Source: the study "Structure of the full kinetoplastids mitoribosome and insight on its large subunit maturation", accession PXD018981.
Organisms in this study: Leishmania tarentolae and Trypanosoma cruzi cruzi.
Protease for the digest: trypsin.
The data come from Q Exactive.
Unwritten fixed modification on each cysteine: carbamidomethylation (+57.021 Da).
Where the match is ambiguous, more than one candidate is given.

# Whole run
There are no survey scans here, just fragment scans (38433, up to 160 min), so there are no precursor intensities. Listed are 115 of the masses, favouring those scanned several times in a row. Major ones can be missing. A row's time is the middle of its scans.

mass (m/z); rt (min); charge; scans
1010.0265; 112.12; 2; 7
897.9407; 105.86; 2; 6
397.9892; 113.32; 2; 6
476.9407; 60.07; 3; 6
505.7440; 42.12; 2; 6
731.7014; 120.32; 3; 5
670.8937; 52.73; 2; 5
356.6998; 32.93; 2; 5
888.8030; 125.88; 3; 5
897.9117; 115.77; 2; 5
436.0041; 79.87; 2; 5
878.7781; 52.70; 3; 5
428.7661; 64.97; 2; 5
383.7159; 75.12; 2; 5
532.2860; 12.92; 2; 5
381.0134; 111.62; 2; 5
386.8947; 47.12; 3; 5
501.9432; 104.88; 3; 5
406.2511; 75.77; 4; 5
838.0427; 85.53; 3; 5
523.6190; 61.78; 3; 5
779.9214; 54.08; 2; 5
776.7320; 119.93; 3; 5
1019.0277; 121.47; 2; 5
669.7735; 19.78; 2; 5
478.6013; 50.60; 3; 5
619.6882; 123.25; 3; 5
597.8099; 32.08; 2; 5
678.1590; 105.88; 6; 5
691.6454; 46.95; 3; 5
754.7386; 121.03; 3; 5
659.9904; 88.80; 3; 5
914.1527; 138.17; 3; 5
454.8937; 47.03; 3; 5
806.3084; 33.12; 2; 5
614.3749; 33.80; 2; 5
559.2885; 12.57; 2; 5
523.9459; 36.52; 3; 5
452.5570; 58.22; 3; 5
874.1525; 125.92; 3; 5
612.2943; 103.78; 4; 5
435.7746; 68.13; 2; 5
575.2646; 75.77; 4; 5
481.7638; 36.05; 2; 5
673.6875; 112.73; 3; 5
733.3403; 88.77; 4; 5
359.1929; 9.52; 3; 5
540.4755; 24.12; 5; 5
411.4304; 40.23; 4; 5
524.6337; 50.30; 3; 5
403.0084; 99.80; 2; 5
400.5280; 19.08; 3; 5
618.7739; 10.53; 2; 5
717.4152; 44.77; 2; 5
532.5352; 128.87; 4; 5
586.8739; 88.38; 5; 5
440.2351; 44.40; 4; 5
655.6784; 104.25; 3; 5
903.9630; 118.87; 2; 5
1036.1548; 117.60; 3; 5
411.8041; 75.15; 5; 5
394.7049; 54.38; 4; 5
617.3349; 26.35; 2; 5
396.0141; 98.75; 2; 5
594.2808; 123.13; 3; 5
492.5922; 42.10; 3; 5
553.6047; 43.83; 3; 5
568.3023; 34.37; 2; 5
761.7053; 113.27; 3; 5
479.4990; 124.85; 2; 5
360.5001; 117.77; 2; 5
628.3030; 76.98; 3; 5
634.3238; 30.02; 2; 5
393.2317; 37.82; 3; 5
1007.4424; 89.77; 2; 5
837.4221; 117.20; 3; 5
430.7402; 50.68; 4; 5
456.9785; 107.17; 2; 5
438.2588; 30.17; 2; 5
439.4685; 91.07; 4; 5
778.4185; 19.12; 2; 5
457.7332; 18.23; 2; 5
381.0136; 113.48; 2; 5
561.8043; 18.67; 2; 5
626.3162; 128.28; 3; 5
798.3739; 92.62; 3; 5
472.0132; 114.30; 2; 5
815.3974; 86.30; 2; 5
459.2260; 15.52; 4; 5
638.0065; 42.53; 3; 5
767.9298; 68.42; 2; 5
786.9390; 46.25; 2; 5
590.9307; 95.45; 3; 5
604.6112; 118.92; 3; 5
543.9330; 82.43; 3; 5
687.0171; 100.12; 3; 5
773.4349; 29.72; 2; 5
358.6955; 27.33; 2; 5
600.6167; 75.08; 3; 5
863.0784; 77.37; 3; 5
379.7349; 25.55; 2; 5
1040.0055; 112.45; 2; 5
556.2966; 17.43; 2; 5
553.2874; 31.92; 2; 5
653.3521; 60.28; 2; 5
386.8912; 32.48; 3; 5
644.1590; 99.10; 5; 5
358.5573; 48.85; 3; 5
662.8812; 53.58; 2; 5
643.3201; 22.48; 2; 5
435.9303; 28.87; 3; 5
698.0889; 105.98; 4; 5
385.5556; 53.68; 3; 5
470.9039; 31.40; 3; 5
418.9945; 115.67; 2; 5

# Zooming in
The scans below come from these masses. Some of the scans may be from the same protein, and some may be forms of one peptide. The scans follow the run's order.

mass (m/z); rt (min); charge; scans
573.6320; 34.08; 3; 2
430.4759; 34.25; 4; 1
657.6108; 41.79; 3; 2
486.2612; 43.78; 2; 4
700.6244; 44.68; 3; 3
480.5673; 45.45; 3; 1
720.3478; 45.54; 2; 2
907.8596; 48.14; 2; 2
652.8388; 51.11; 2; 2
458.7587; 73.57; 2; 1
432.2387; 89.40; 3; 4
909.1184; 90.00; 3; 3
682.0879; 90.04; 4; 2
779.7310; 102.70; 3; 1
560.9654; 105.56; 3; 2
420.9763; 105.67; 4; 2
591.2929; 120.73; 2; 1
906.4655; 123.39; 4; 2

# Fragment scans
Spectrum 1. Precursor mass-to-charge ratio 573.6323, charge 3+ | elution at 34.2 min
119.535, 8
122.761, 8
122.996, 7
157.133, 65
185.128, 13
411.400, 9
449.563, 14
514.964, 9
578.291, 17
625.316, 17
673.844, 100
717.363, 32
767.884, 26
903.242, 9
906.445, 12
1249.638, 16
Annotation: 673.84 -> y(11)++ | 157.13 -> a(2)+ | 717.36 -> y(12)++ | 767.88 -> y(13)++ | 625.32 -> y(10)++ | 1249.64 -> y(10)+ | 185.13 -> b(2)+
ID: ALTSPPTERHPQQEK
ID confidence: probable
Lower-ranked matches: n/a
Source protein: Uncharacterized protein (C3747_146g35, A0A2V2W7M5, Trypanosoma cruzi)

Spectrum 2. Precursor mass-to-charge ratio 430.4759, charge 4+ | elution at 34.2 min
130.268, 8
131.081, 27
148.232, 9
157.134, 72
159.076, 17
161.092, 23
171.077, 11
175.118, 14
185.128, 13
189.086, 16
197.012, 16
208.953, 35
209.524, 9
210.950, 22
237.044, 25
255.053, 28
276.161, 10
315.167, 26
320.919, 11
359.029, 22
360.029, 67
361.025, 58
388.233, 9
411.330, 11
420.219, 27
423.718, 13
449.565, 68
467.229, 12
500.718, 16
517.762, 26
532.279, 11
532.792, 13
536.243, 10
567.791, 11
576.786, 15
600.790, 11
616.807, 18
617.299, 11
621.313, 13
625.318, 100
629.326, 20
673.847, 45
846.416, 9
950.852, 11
The same neutral mass as scan 1, at another charge and at about the same time. The peaks in common include scan 1's b(2)+, y(10)++ and y(11)++.
Annotation: 625.32 -> y(10)++ | 157.13 -> a(2)+ | 449.57 -> y(11)+++ | 673.85 -> y(11)++ | 315.17 -> y(5)++ | 517.76 -> y(8)-NH3++ | 161.09 -> internal TS-CO | 629.33 -> y(5)+ | 616.81 -> y(10)-NH3++ | 189.09 -> internal TS | 576.79 -> y(9)++ | 185.13 -> b(2)+ | 621.31 -> internal PTERH | 171.08 -> internal TS-H2O | 532.28 -> y(4)+ | 567.79 -> y(9)-H2O++
ID: ALTSPPTERHPQQEK
ID confidence: probable
Lower-ranked matches: n/a
Source protein: Uncharacterized protein (C3747_146g35, A0A2V2W7M5, Trypanosoma cruzi)

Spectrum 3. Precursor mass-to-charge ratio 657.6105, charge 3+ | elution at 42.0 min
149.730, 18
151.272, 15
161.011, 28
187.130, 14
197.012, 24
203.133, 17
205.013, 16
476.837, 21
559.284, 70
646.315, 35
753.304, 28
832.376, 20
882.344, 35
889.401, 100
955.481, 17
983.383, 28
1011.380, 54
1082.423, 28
Annotation: 889.40 -> y(9)+ | 559.28 -> y(5)+ | 1011.38 -> b(8)+ | 646.32 -> y(6)+ | 882.34 -> b(7)+ | 753.30 -> b(6)+ | 983.38 -> a(8)+ | 1082.42 -> b(9)+ | 832.38 -> y(8)+
ID: RYCSGEEEAGGESPAESR
ID confidence: probable
Lower-ranked matches: n/a
Source protein: Uncharacterized protein (C3747_146g35, A0A2V2W7M5, Trypanosoma cruzi)

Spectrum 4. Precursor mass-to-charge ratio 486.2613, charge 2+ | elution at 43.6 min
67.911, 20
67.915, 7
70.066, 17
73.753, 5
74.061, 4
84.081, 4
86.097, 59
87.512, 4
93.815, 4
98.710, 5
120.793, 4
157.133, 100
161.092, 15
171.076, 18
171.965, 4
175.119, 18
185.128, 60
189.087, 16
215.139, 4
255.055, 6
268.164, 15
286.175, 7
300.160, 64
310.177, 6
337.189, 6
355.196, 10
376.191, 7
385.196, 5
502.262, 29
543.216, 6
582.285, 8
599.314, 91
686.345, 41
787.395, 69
Compared with scan 1, the neutral mass is about 747.37 Da lighter. Shared peaks include that scan's b(2)+. Moved by the same mass, divided by the ion's charge: that scan's y(10)+ to 502.26 (y(4)+ here), y(11)++ to 300.16 (y(5)++ here).
Annotation: 157.13 -> a(2)+ | 599.31 -> y(5)+ | 787.40 -> y(7)+ | 300.16 -> y(5)++ | 185.13 -> b(2)+ | 86.10 -> Imm-L/I | 686.35 -> y(6)+ | 502.26 -> y(4)+ | 171.08 -> internal TS-H2O | 175.12 -> y(1)+ | 70.07 -> Imm-P | 189.09 -> internal TS | 268.16 -> b(3)-H2O+ | 161.09 -> internal TS-CO | 355.20 -> b(4)-H2O+ | 582.29 -> y(5)-NH3+ | 286.18 -> b(3)+ | 385.20 -> y(7)-H2O++ | 215.14 -> internal LT | 74.06 -> Imm-T
ID: ALTSPPTER
ID confidence: secure
Lower-ranked matches: n/a
Source protein: Uncharacterized protein (C3747_146g35, A0A2V2W7M5, Trypanosoma cruzi)

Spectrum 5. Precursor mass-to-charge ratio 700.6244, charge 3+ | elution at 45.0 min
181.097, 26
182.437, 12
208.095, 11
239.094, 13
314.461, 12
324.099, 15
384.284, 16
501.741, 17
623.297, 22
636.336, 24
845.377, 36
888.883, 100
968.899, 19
Annotation: 888.88 -> y(17)++ | 845.38 -> y(16)++ | 623.30 -> y(12)++ | 968.90 -> y(18)++ | 324.10 -> b(2)+
ID: YCSGEEEAGGESPAESRER
ID confidence: uncertain
Lower-ranked matches: n/a
Source protein: Uncharacterized protein (C3747_146g35, A0A2V2W7M5, Trypanosoma cruzi), if the peptide is right

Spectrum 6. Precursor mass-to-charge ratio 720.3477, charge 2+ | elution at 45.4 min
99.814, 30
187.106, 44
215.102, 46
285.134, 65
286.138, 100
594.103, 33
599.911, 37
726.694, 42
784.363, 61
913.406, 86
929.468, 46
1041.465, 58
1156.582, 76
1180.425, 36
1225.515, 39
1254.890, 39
Annotation: 286.14 -> b(3)+ | 913.41 -> y(8)+ | 784.36 -> y(7)+ | 1041.47 -> y(9)+ | 215.10 -> b(2)+ | 187.11 -> a(2)+
ID: DVALQEASHGEQR
ID confidence: probable
Lower-ranked matches: n/a
Source protein: Uncharacterized protein (C3747_146g35, A0A2V2W7M5, Trypanosoma cruzi)

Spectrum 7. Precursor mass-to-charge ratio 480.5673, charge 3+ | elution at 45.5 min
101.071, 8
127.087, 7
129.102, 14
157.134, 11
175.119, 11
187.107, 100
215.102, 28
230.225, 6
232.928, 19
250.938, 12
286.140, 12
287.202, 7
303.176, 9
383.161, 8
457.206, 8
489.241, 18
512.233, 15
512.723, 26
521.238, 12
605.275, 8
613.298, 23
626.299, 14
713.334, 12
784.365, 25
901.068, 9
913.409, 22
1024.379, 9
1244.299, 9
The same neutral mass as scan 6, in a different charge state and at about the same time. The peaks in common include scan 6's b(2)+, b(3)+, y(7)+ and y(8)+.
Annotation: 187.11 -> a(2)+ | 215.10 -> b(2)+ | 512.72 -> y(9)-NH3++ | 784.37 -> y(7)+ | 613.30 -> y(11)++ | 913.41 -> y(8)+ | 489.24 -> y(4)+ | 512.23 -> y(9)-H2O++ | 626.30 -> y(5)+ | 286.14 -> b(3)+ | 713.33 -> y(6)+ | 521.24 -> y(9)++ | 175.12 -> y(1)+ | 303.18 -> y(2)+ | 101.07 -> Imm-Q | 457.21 -> y(8)++
ID: DVALQEASHGEQR
ID confidence: secure
Lower-ranked matches: n/a
Source protein: Uncharacterized protein (C3747_146g35, A0A2V2W7M5, Trypanosoma cruzi)

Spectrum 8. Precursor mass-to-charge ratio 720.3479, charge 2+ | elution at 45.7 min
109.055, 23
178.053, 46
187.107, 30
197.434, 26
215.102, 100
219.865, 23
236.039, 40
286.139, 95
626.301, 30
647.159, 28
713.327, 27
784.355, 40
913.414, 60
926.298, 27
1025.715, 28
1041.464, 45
The same precursor as scan 6 and at about the same time. The peaks in common include scan 6's b(2)+, b(3)+, y(7)+, y(8)+ and y(9)+.
Annotation: 215.10 -> b(2)+ | 286.14 -> b(3)+ | 913.41 -> y(8)+ | 1041.46 -> y(9)+ | 784.36 -> y(7)+ | 187.11 -> a(2)+ | 626.30 -> y(5)+ | 713.33 -> y(6)+
ID: DVALQEASHGEQR
ID confidence: secure
Lower-ranked matches: n/a
Source protein: Uncharacterized protein (C3747_146g35, A0A2V2W7M5, Trypanosoma cruzi)

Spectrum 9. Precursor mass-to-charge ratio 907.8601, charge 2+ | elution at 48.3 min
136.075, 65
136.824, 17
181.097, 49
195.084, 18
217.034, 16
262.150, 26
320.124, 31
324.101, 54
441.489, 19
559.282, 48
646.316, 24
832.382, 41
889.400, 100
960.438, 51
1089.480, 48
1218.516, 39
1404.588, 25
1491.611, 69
Compared with scan 3, this peptide measures about 156.10 Da lighter. Shared peaks include that scan's y(5)+, y(6)+, y(8)+ and y(9)+.
Annotation: 889.40 -> y(9)+ | 1491.61 -> y(15)+ | 136.08 -> Imm-Y | 324.10 -> b(2)+ | 960.44 -> y(10)+ | 559.28 -> y(5)+ | 1089.48 -> y(11)+ | 832.38 -> y(8)+ | 1218.52 -> y(12)+ | 262.15 -> y(2)+ | 1404.59 -> y(14)+ | 646.32 -> y(6)+
ID: YCSGEEEAGGESPAESR
ID confidence: secure
Lower-ranked matches: n/a
Source protein: Uncharacterized protein (C3747_146g35, A0A2V2W7M5, Trypanosoma cruzi)

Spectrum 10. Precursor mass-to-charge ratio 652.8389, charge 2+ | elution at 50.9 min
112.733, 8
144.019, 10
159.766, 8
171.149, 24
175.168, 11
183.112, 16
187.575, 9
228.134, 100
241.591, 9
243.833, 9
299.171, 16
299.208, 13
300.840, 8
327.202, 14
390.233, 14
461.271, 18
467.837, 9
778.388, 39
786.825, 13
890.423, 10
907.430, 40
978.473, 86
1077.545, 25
Annotation: 228.13 -> b(3)+ | 978.47 -> y(10)+ | 907.43 -> y(9)+ | 778.39 -> y(8)+ | 1077.55 -> y(11)+ | 461.27 -> y(5)+ | 390.23 -> y(4)+ | 327.20 -> b(4)+ | 299.21 -> a(4)+
ID: GAVVAETSEASGVK
ID confidence: probable
Lower-ranked matches: n/a
Source protein: Uncharacterized protein (C3747_146g35, A0A2V2W7M5, Trypanosoma cruzi)

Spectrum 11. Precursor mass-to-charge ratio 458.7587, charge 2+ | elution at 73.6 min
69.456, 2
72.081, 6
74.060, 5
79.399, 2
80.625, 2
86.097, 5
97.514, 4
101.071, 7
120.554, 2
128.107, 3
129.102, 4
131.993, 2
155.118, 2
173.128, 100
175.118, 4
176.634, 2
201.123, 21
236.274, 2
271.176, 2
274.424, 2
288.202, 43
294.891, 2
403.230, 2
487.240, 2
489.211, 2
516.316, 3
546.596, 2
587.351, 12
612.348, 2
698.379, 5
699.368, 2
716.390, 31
Annotation: 173.13 -> a(2)+ | 288.20 -> y(2)+ | 716.39 -> y(6)+ | 201.12 -> b(2)+ | 587.35 -> y(5)+ | 72.08 -> Imm-V | 86.10 -> Imm-L/I | 698.38 -> y(6)-H2O+ | 74.06 -> a(1)+ | 175.12 -> y(1)+ | 516.32 -> y(4)+ | 403.23 -> y(3)+ | 271.18 -> y(2)-NH3+ | 699.37 -> y(6)-NH3+
ID: TVEALDLR
ID confidence: secure
Lower-ranked matches: n/a
Source protein: Uncharacterized protein (C3747_146g35, A0A2V2W7M5, Trypanosoma cruzi)

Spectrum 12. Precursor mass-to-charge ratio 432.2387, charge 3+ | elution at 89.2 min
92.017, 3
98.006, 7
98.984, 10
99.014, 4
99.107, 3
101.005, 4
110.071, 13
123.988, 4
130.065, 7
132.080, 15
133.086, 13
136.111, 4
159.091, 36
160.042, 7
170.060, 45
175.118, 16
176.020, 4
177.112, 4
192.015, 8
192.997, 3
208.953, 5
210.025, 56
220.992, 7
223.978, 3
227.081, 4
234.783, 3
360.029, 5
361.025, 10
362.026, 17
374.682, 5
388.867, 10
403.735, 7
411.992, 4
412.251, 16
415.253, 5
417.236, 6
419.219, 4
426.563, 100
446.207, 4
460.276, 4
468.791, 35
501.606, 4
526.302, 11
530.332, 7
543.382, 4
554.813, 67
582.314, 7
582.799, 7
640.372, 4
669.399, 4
Annotation: 426.56 -> precursor-NH3+++ | 554.81 -> y(9)++ | 159.09 -> Imm-W | 468.79 -> y(7)++ | 175.12 -> y(1)+ | 412.25 -> y(6)++ | 110.07 -> Imm-H | 526.30 -> y(8)++ | 530.33 -> y(4)+ | 403.74 -> y(6)-NH3++ | 374.68 -> b(6)-NH3++ | 669.40 -> y(5)-NH3+ | 460.28 -> y(7)-NH3++
ID: WGDIHRLIER
ID confidence: secure
Lower-ranked matches: n/a
Source protein: Uncharacterized protein (C3747_146g35, A0A2V2W7M5, Trypanosoma cruzi)

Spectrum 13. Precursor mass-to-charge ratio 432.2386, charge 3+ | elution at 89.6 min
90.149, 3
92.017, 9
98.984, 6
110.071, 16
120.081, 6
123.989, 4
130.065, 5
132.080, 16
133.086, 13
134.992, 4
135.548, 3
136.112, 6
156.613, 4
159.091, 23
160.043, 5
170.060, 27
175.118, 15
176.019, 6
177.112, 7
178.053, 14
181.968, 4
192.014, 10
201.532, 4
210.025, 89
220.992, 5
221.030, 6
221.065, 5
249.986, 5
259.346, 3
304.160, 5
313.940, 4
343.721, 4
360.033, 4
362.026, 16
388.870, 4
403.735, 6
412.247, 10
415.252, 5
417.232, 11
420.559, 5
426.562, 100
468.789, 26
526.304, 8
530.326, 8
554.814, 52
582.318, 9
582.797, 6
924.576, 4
The same precursor as scan 12 and at about the same time. Recurring here: that scan's y(1)+, y(4)+, y(6)++, y(7)++, y(8)++ and y(9)++.
Annotation: 426.56 -> precursor-NH3+++ | 554.81 -> y(9)++ | 468.79 -> y(7)++ | 159.09 -> Imm-W | 110.07 -> Imm-H | 175.12 -> y(1)+ | 412.25 -> y(6)++ | 530.33 -> y(4)+ | 526.30 -> y(8)++ | 403.74 -> y(6)-NH3++ | 304.16 -> y(2)+ | 343.72 -> y(5)++
ID: WGDIHRLIER
ID confidence: secure
Lower-ranked matches: n/a
Source protein: Uncharacterized protein (C3747_146g35, A0A2V2W7M5, Trypanosoma cruzi)

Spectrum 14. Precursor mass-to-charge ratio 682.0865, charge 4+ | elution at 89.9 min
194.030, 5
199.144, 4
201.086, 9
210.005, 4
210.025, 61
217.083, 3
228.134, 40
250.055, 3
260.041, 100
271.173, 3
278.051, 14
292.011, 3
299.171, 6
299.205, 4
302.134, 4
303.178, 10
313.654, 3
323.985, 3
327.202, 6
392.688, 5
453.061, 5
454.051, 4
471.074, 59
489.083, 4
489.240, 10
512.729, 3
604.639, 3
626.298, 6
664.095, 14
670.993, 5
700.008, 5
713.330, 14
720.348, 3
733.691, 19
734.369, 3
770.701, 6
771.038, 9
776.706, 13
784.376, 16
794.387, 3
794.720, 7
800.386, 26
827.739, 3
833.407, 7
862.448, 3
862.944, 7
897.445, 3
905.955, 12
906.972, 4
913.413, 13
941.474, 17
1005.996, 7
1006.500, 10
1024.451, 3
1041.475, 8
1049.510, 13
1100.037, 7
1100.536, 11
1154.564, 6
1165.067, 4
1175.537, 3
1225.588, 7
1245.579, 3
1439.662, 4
Against scan 8, the neutral mass is about 1285.64 Da heavier. Shared peaks include scan 8's y(5)+, y(6)+, y(8)+ and y(9)+.
Annotation: 228.13 -> b(3)+ | 800.39 -> y(23)+++ | 733.69 -> y(21)+++ | 941.47 -> y(18)++ | 784.38 -> y(7)+ | 713.33 -> y(6)+ | 913.41 -> y(8)+ | 776.71 -> y(22)+++ | 1049.51 -> y(20)++ | 905.96 -> y(17)++ | 1100.54 -> y(21)++ isotope | 1006.50 -> y(19)++ isotope | 489.24 -> y(4)+ | 303.18 -> y(2)+ | 201.09 -> internal AE | 1041.48 -> y(9)+ | 833.41 -> y(24)+++ | 862.94 -> y(16)++ isotope | 1100.04 -> y(21)++ | 1225.59 -> y(11)+ | 1006.00 -> y(19)++ | 626.30 -> y(5)+ | 1154.56 -> y(10)+ | 327.20 -> b(4)+ | 670.99 -> y(19)+++ | 700.01 -> y(20)+++ | 392.69 -> y(7)++ | 199.14 -> internal VV | 302.13 -> internal AET | 299.21 -> a(4)+ | 906.97 -> b(19)++ | 862.45 -> y(16)++ | 313.65 -> y(5)++ | 512.73 -> y(9)-NH3++ | 720.35 -> y(13)++ | 1024.45 -> y(9)-NH3+ | 217.08 -> internal SE
ID: GAVVAETSEASGVKDVALQEASHGEQR
ID confidence: probable
Lower-ranked matches: n/a
Source protein: Uncharacterized protein (C3747_146g35, A0A2V2W7M5, Trypanosoma cruzi)

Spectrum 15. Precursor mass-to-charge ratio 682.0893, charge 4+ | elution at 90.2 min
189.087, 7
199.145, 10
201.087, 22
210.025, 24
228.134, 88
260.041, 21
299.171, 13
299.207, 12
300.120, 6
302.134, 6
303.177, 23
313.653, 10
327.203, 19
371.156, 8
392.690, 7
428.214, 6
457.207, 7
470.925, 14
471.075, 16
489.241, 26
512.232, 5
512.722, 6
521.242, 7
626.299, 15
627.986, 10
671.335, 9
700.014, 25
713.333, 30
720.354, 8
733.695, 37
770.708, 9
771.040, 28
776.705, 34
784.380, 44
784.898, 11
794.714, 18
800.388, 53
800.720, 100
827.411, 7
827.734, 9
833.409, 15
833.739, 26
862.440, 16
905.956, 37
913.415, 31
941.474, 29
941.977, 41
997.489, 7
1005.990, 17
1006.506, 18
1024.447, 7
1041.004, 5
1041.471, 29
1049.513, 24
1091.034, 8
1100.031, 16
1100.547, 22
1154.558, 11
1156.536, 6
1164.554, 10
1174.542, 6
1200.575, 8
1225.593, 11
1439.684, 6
Same precursor as scan 14 and at about the same time. The peaks in common include that scan's y(19)++, y(20)++, y(20)+++, y(21)++, y(21)+++, y(22)+++, y(23)+++ and y(24)+++.
Annotation: 800.72 -> y(23)+++ isotope | 228.13 -> b(3)+ | 800.39 -> y(23)+++ | 784.38 -> y(7)+ | 941.98 -> y(18)++ isotope | 733.70 -> y(21)+++ | 905.96 -> y(17)++ | 776.71 -> y(22)+++ | 913.42 -> y(8)+ | 713.33 -> y(6)+ | 941.47 -> y(18)++ | 1041.47 -> y(9)+ | 489.24 -> y(4)+ | 833.74 -> y(24)+++ isotope | 700.01 -> y(20)+++ | 1049.51 -> y(20)++ | 303.18 -> y(2)+ | 201.09 -> internal AE | 327.20 -> b(4)+ | 1005.99 -> y(19)++ | 862.44 -> y(16)++ | 1100.03 -> y(21)++ | 833.41 -> y(24)+++ | 626.30 -> y(5)+ | 299.21 -> a(4)+ | 1154.56 -> y(10)+ | 1225.59 -> y(11)+ | 313.65 -> y(5)++ | 1164.55 -> y(22)++ | 627.99 -> y(18)+++ | 199.15 -> internal VV | 720.35 -> y(13)++ | 1091.03 -> y(21)-H2O++ | 521.24 -> y(9)++ | 1024.45 -> y(9)-NH3+ | 189.09 -> internal TS | 997.49 -> y(19)-NH3++ | 392.69 -> y(7)++ | 457.21 -> y(8)++ | 302.13 -> internal AET | 1439.68 -> y(13)+ | 512.72 -> y(9)-NH3++ | 512.23 -> y(9)-H2O++ | 1041.00 -> y(20)-NH3++
ID: GAVVAETSEASGVKDVALQEASHGEQR
ID confidence: secure
Lower-ranked matches: n/a
Source protein: Uncharacterized protein (C3747_146g35, A0A2V2W7M5, Trypanosoma cruzi)

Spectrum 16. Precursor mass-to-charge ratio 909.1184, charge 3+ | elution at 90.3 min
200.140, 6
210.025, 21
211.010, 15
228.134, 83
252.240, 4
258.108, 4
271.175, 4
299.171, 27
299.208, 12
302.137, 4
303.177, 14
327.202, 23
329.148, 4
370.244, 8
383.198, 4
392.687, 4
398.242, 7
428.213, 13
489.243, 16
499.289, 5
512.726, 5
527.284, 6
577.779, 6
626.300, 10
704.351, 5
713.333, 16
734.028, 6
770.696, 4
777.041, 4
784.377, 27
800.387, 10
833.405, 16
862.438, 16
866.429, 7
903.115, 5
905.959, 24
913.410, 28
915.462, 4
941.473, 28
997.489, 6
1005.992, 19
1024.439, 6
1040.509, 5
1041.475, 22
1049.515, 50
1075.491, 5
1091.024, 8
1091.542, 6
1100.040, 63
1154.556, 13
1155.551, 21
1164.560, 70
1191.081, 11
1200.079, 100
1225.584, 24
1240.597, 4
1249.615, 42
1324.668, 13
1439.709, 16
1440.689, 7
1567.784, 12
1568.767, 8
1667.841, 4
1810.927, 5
The same neutral mass as scan 15, in a different charge state and at about the same time. Shared peaks include that scan's y(16)++, y(17)++, y(18)++, y(19)++, y(20)++, y(21)++, y(22)++ and y(24)+++.
Annotation: 1200.08 -> y(23)++ | 228.13 -> b(3)+ | 1164.56 -> y(22)++ | 1100.04 -> y(21)++ | 1049.52 -> y(20)++ | 1249.62 -> y(24)++ | 913.41 -> y(8)+ | 941.47 -> y(18)++ | 784.38 -> y(7)+ | 1225.58 -> y(11)+ | 905.96 -> y(17)++ | 327.20 -> b(4)+ | 1041.48 -> y(9)+ | 1155.55 -> y(22)-H2O++ | 1005.99 -> y(19)++ | 489.24 -> y(4)+ | 713.33 -> y(6)+ | 1439.71 -> y(13)+ | 862.44 -> y(16)++ | 833.41 -> y(24)+++ | 303.18 -> y(2)+ | 1324.67 -> y(12)+ | 1154.56 -> y(10)+ | 299.21 -> a(4)+ | 1567.78 -> y(14)+ | 1191.08 -> y(23)-H2O++ | 626.30 -> y(5)+ | 370.24 -> a(5)+ | 1091.02 -> y(21)-H2O++ | 398.24 -> b(5)+ | 866.43 -> y(25)+++ | 997.49 -> y(19)-NH3++ | 1091.54 -> y(21)-NH3++ | 1024.44 -> y(9)-NH3+ | 200.14 -> a(3)+ | 577.78 -> y(10)++ | 527.28 -> b(6)+ | 903.12 -> precursor-H2O+++ | 512.73 -> y(9)-NH3++ | 1040.51 -> y(20)-H2O++ | 1810.93 -> y(17)+ | 499.29 -> a(6)+ | 1667.84 -> b(18)-NH3+ | 329.15 -> internal QEA | 1240.60 -> y(24)-H2O++ | 392.69 -> y(7)++ | 258.11 -> internal QE | 302.14 -> internal AET
ID: GAVVAETSEASGVKDVALQEASHGEQR
ID confidence: secure
Lower-ranked matches: n/a
Source protein: Uncharacterized protein (C3747_146g35, A0A2V2W7M5, Trypanosoma cruzi)

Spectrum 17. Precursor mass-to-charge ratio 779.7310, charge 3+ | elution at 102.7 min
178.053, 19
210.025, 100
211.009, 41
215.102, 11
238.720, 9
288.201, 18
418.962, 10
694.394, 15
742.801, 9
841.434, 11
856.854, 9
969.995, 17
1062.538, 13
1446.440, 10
Annotation: 288.20 -> y(2)+ | 970.00 -> y(17)++ | 841.43 -> y(15)++ | 215.10 -> b(2)+
ID: DVALQEASHGEQRTVEALDLR
ID confidence: uncertain
Lower-ranked matches: n/a
Source protein: Uncharacterized protein (C3747_146g35, A0A2V2W7M5, Trypanosoma cruzi), if the peptide is right

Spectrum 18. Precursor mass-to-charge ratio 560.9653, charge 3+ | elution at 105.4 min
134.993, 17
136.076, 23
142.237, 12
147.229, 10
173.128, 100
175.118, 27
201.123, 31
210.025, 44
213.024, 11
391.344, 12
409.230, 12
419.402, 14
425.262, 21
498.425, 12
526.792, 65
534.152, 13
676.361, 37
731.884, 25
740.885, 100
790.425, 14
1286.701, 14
Annotation: 740.89 -> y(12)++ | 173.13 -> a(2)+ | 526.79 -> y(8)++ | 676.36 -> y(11)++ | 201.12 -> b(2)+ | 175.12 -> y(1)+ | 731.88 -> y(12)-H2O++ | 425.26 -> y(3)+ | 790.43 -> y(13)++
ID: TVEALDLRWGDIHR
ID confidence: probable
Lower-ranked matches: n/a
Source protein: Uncharacterized protein (C3747_146g35, A0A2V2W7M5, Trypanosoma cruzi)

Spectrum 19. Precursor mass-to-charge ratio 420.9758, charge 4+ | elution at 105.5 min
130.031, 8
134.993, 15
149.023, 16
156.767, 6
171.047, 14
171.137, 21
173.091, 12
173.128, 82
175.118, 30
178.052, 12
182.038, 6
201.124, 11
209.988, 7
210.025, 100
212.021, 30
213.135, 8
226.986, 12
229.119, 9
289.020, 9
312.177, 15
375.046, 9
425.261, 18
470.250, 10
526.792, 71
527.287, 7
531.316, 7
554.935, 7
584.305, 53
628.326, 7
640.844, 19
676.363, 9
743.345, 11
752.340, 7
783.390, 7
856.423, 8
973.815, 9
The same neutral mass as scan 18, at another charge and at about the same time. Shared peaks include that scan's b(2)+, y(1)+, y(3)+, y(8)++ and y(11)++.
Annotation: 173.13 -> a(2)+ | 526.79 -> y(8)++ | 584.31 -> y(9)++ | 175.12 -> y(1)+ | 640.84 -> y(10)++ | 425.26 -> y(3)+ | 312.18 -> y(2)+ | 201.12 -> b(2)+ | 470.25 -> y(7)++ | 676.36 -> y(11)++ | 229.12 -> internal VE | 213.14 -> y(3)++ | 527.29 -> y(13)+++ | 783.39 -> y(6)+
ID: TVEALDLRWGDIHR
ID confidence: secure
Lower-ranked matches: n/a
Source protein: Uncharacterized protein (C3747_146g35, A0A2V2W7M5, Trypanosoma cruzi)

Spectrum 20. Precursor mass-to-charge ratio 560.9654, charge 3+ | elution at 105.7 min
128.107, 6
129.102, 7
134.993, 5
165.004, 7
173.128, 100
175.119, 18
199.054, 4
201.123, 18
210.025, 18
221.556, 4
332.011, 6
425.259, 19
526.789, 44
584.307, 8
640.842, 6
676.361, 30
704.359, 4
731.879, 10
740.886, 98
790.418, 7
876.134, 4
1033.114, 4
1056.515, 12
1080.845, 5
The same neutral mass as scan 19, at another charge and at about the same time. The peaks in common include scan 19's b(2)+, y(1)+, y(3)+, y(8)++, y(9)++, y(10)++ and y(11)++.
Annotation: 173.13 -> a(2)+ | 740.89 -> y(12)++ | 526.79 -> y(8)++ | 676.36 -> y(11)++ | 425.26 -> y(3)+ | 175.12 -> y(1)+ | 201.12 -> b(2)+ | 731.88 -> y(12)-H2O++ | 584.31 -> y(9)++ | 790.42 -> y(13)++ | 640.84 -> y(10)++
ID: TVEALDLRWGDIHR
ID confidence: secure
Lower-ranked matches: n/a
Source protein: Uncharacterized protein (C3747_146g35, A0A2V2W7M5, Trypanosoma cruzi)

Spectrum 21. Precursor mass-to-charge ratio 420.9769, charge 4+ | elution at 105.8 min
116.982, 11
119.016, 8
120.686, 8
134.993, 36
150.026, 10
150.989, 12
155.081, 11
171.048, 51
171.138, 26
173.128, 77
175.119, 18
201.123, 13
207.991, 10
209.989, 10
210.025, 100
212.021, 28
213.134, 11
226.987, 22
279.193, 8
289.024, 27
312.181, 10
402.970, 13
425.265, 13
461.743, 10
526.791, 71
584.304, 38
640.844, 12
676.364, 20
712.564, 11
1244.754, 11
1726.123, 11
The same neutral mass as scan 20, in a different charge state and at about the same time. Shared peaks include that scan's b(2)+, y(1)+, y(3)+, y(8)++, y(9)++, y(10)++ and y(11)++.
Annotation: 173.13 -> a(2)+ | 526.79 -> y(8)++ | 584.30 -> y(9)++ | 676.36 -> y(11)++ | 175.12 -> y(1)+ | 425.27 -> y(3)+ | 201.12 -> b(2)+ | 640.84 -> y(10)++ | 213.13 -> y(3)++ | 312.18 -> y(2)+
ID: TVEALDLRWGDIHR
ID confidence: secure
Lower-ranked matches: n/a
Source protein: Uncharacterized protein (C3747_146g35, A0A2V2W7M5, Trypanosoma cruzi)

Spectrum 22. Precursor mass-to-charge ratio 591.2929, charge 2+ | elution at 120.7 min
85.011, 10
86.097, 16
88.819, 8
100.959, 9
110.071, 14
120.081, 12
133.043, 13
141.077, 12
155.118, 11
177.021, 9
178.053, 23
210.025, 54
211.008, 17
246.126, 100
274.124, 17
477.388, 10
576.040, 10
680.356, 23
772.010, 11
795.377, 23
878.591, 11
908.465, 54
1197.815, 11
Annotation: 246.13 -> a(2)+ | 908.47 -> y(7)+ | 680.36 -> y(5)+ | 795.38 -> y(6)+ | 274.12 -> b(2)+ | 86.10 -> Imm-L/I | 133.04 -> a(1)+ | 120.08 -> Imm-F
ID: CILDFCVVR
ID confidence: favoured
Lower-ranked matches: n/a
Source protein: Uncharacterized protein (C3747_146g35, A0A2V2W7M5, Trypanosoma cruzi), if the peptide is right

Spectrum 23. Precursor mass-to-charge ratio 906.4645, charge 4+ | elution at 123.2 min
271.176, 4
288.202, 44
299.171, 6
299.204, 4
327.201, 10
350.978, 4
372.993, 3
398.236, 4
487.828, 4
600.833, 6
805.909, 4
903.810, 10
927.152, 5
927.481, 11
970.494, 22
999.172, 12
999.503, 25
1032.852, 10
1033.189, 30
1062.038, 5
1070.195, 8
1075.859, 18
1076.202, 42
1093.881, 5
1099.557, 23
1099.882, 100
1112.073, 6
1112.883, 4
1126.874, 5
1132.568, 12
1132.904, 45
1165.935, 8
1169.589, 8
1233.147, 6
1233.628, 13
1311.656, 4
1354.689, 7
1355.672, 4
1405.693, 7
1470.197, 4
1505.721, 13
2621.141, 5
Relative to scan 16, this peptide measures about 897.50 Da heavier. Shared peaks include that scan's b(4)+ and b(5)+. Moved by the same mass, divided by the ion's charge: scan 16's y(17)++ to 1354.69 (y(25)++ here), y(24)+++ to 1132.57 (y(32)+++ here).
Annotation: 1132.90 -> y(32)+++ isotope | 288.20 -> y(2)+ | 1076.20 -> y(30)+++ isotope | 1033.19 -> y(29)+++ isotope | 999.50 -> y(28)+++ isotope | 1099.56 -> y(31)+++ | 1075.86 -> y(30)+++ | 999.17 -> y(28)+++ | 1132.57 -> y(32)+++ | 927.48 -> y(26)+++ isotope | 327.20 -> b(4)+ | 1032.85 -> y(29)+++ | 1354.69 -> y(25)++ | 600.83 -> y(10)++ | 1233.15 -> y(22)++ | 927.15 -> y(26)+++ | 1062.04 -> y(19)++ | 805.91 -> y(14)++ | 398.24 -> b(5)+ | 299.20 -> a(4)+ | 271.18 -> y(2)-NH3+
ID: GAVVAETSEASGVKDVALQEASHGEQRTVEALDLR
ID confidence: probable
Lower-ranked matches: n/a
Source protein: Uncharacterized protein (C3747_146g35, A0A2V2W7M5, Trypanosoma cruzi)

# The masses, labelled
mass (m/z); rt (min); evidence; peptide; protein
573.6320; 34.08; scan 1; ALTSPPTERHPQQEK; Uncharacterized protein (A0A2V2W7M5)
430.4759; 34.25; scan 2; ALTSPPTERHPQQEK; Uncharacterized protein (A0A2V2W7M5)
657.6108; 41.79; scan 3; RYCSGEEEAGGESPAESR; Uncharacterized protein (A0A2V2W7M5)
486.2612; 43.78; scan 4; ALTSPPTER; Uncharacterized protein (A0A2V2W7M5)
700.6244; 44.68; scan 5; YCSGEEEAGGESPAESRER (uncertain); Uncharacterized protein (A0A2V2W7M5), if the peptide is right
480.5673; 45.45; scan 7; DVALQEASHGEQR; Uncharacterized protein (A0A2V2W7M5)
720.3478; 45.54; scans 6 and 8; DVALQEASHGEQR; Uncharacterized protein (A0A2V2W7M5)
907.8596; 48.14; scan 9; YCSGEEEAGGESPAESR; Uncharacterized protein (A0A2V2W7M5)
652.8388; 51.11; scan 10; GAVVAETSEASGVK; Uncharacterized protein (A0A2V2W7M5)
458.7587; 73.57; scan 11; TVEALDLR; Uncharacterized protein (A0A2V2W7M5)
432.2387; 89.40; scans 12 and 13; WGDIHRLIER; Uncharacterized protein (A0A2V2W7M5)
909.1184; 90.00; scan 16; GAVVAETSEASGVKDVALQEASHGEQR; Uncharacterized protein (A0A2V2W7M5)
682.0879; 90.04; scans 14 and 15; GAVVAETSEASGVKDVALQEASHGEQR; Uncharacterized protein (A0A2V2W7M5)
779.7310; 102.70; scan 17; DVALQEASHGEQRTVEALDLR (uncertain); Uncharacterized protein (A0A2V2W7M5), if the peptide is right
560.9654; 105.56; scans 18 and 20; TVEALDLRWGDIHR; Uncharacterized protein (A0A2V2W7M5)
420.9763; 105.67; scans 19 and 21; TVEALDLRWGDIHR; Uncharacterized protein (A0A2V2W7M5)
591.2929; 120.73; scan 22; CILDFCVVR (uncertain); Uncharacterized protein (A0A2V2W7M5), if the peptide is right
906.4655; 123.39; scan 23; GAVVAETSEASGVKDVALQEASHGEQRTVEALDLR; Uncharacterized protein (A0A2V2W7M5)

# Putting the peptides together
- Scans 1, 2, 3, 4, 6, 7, 8, 9, 10, 11, 12, 13, 14, 15, 16, 18, 19, 20, 21 and 23: 11 peptides of Uncharacterized protein (C3747_146g35, A0A2V2W7M5, Trypanosoma cruzi). These scans cover residues 470-514, 517-531 and 550-567 of its 677 residues. Scans 5, 17 and 22 may belong here too.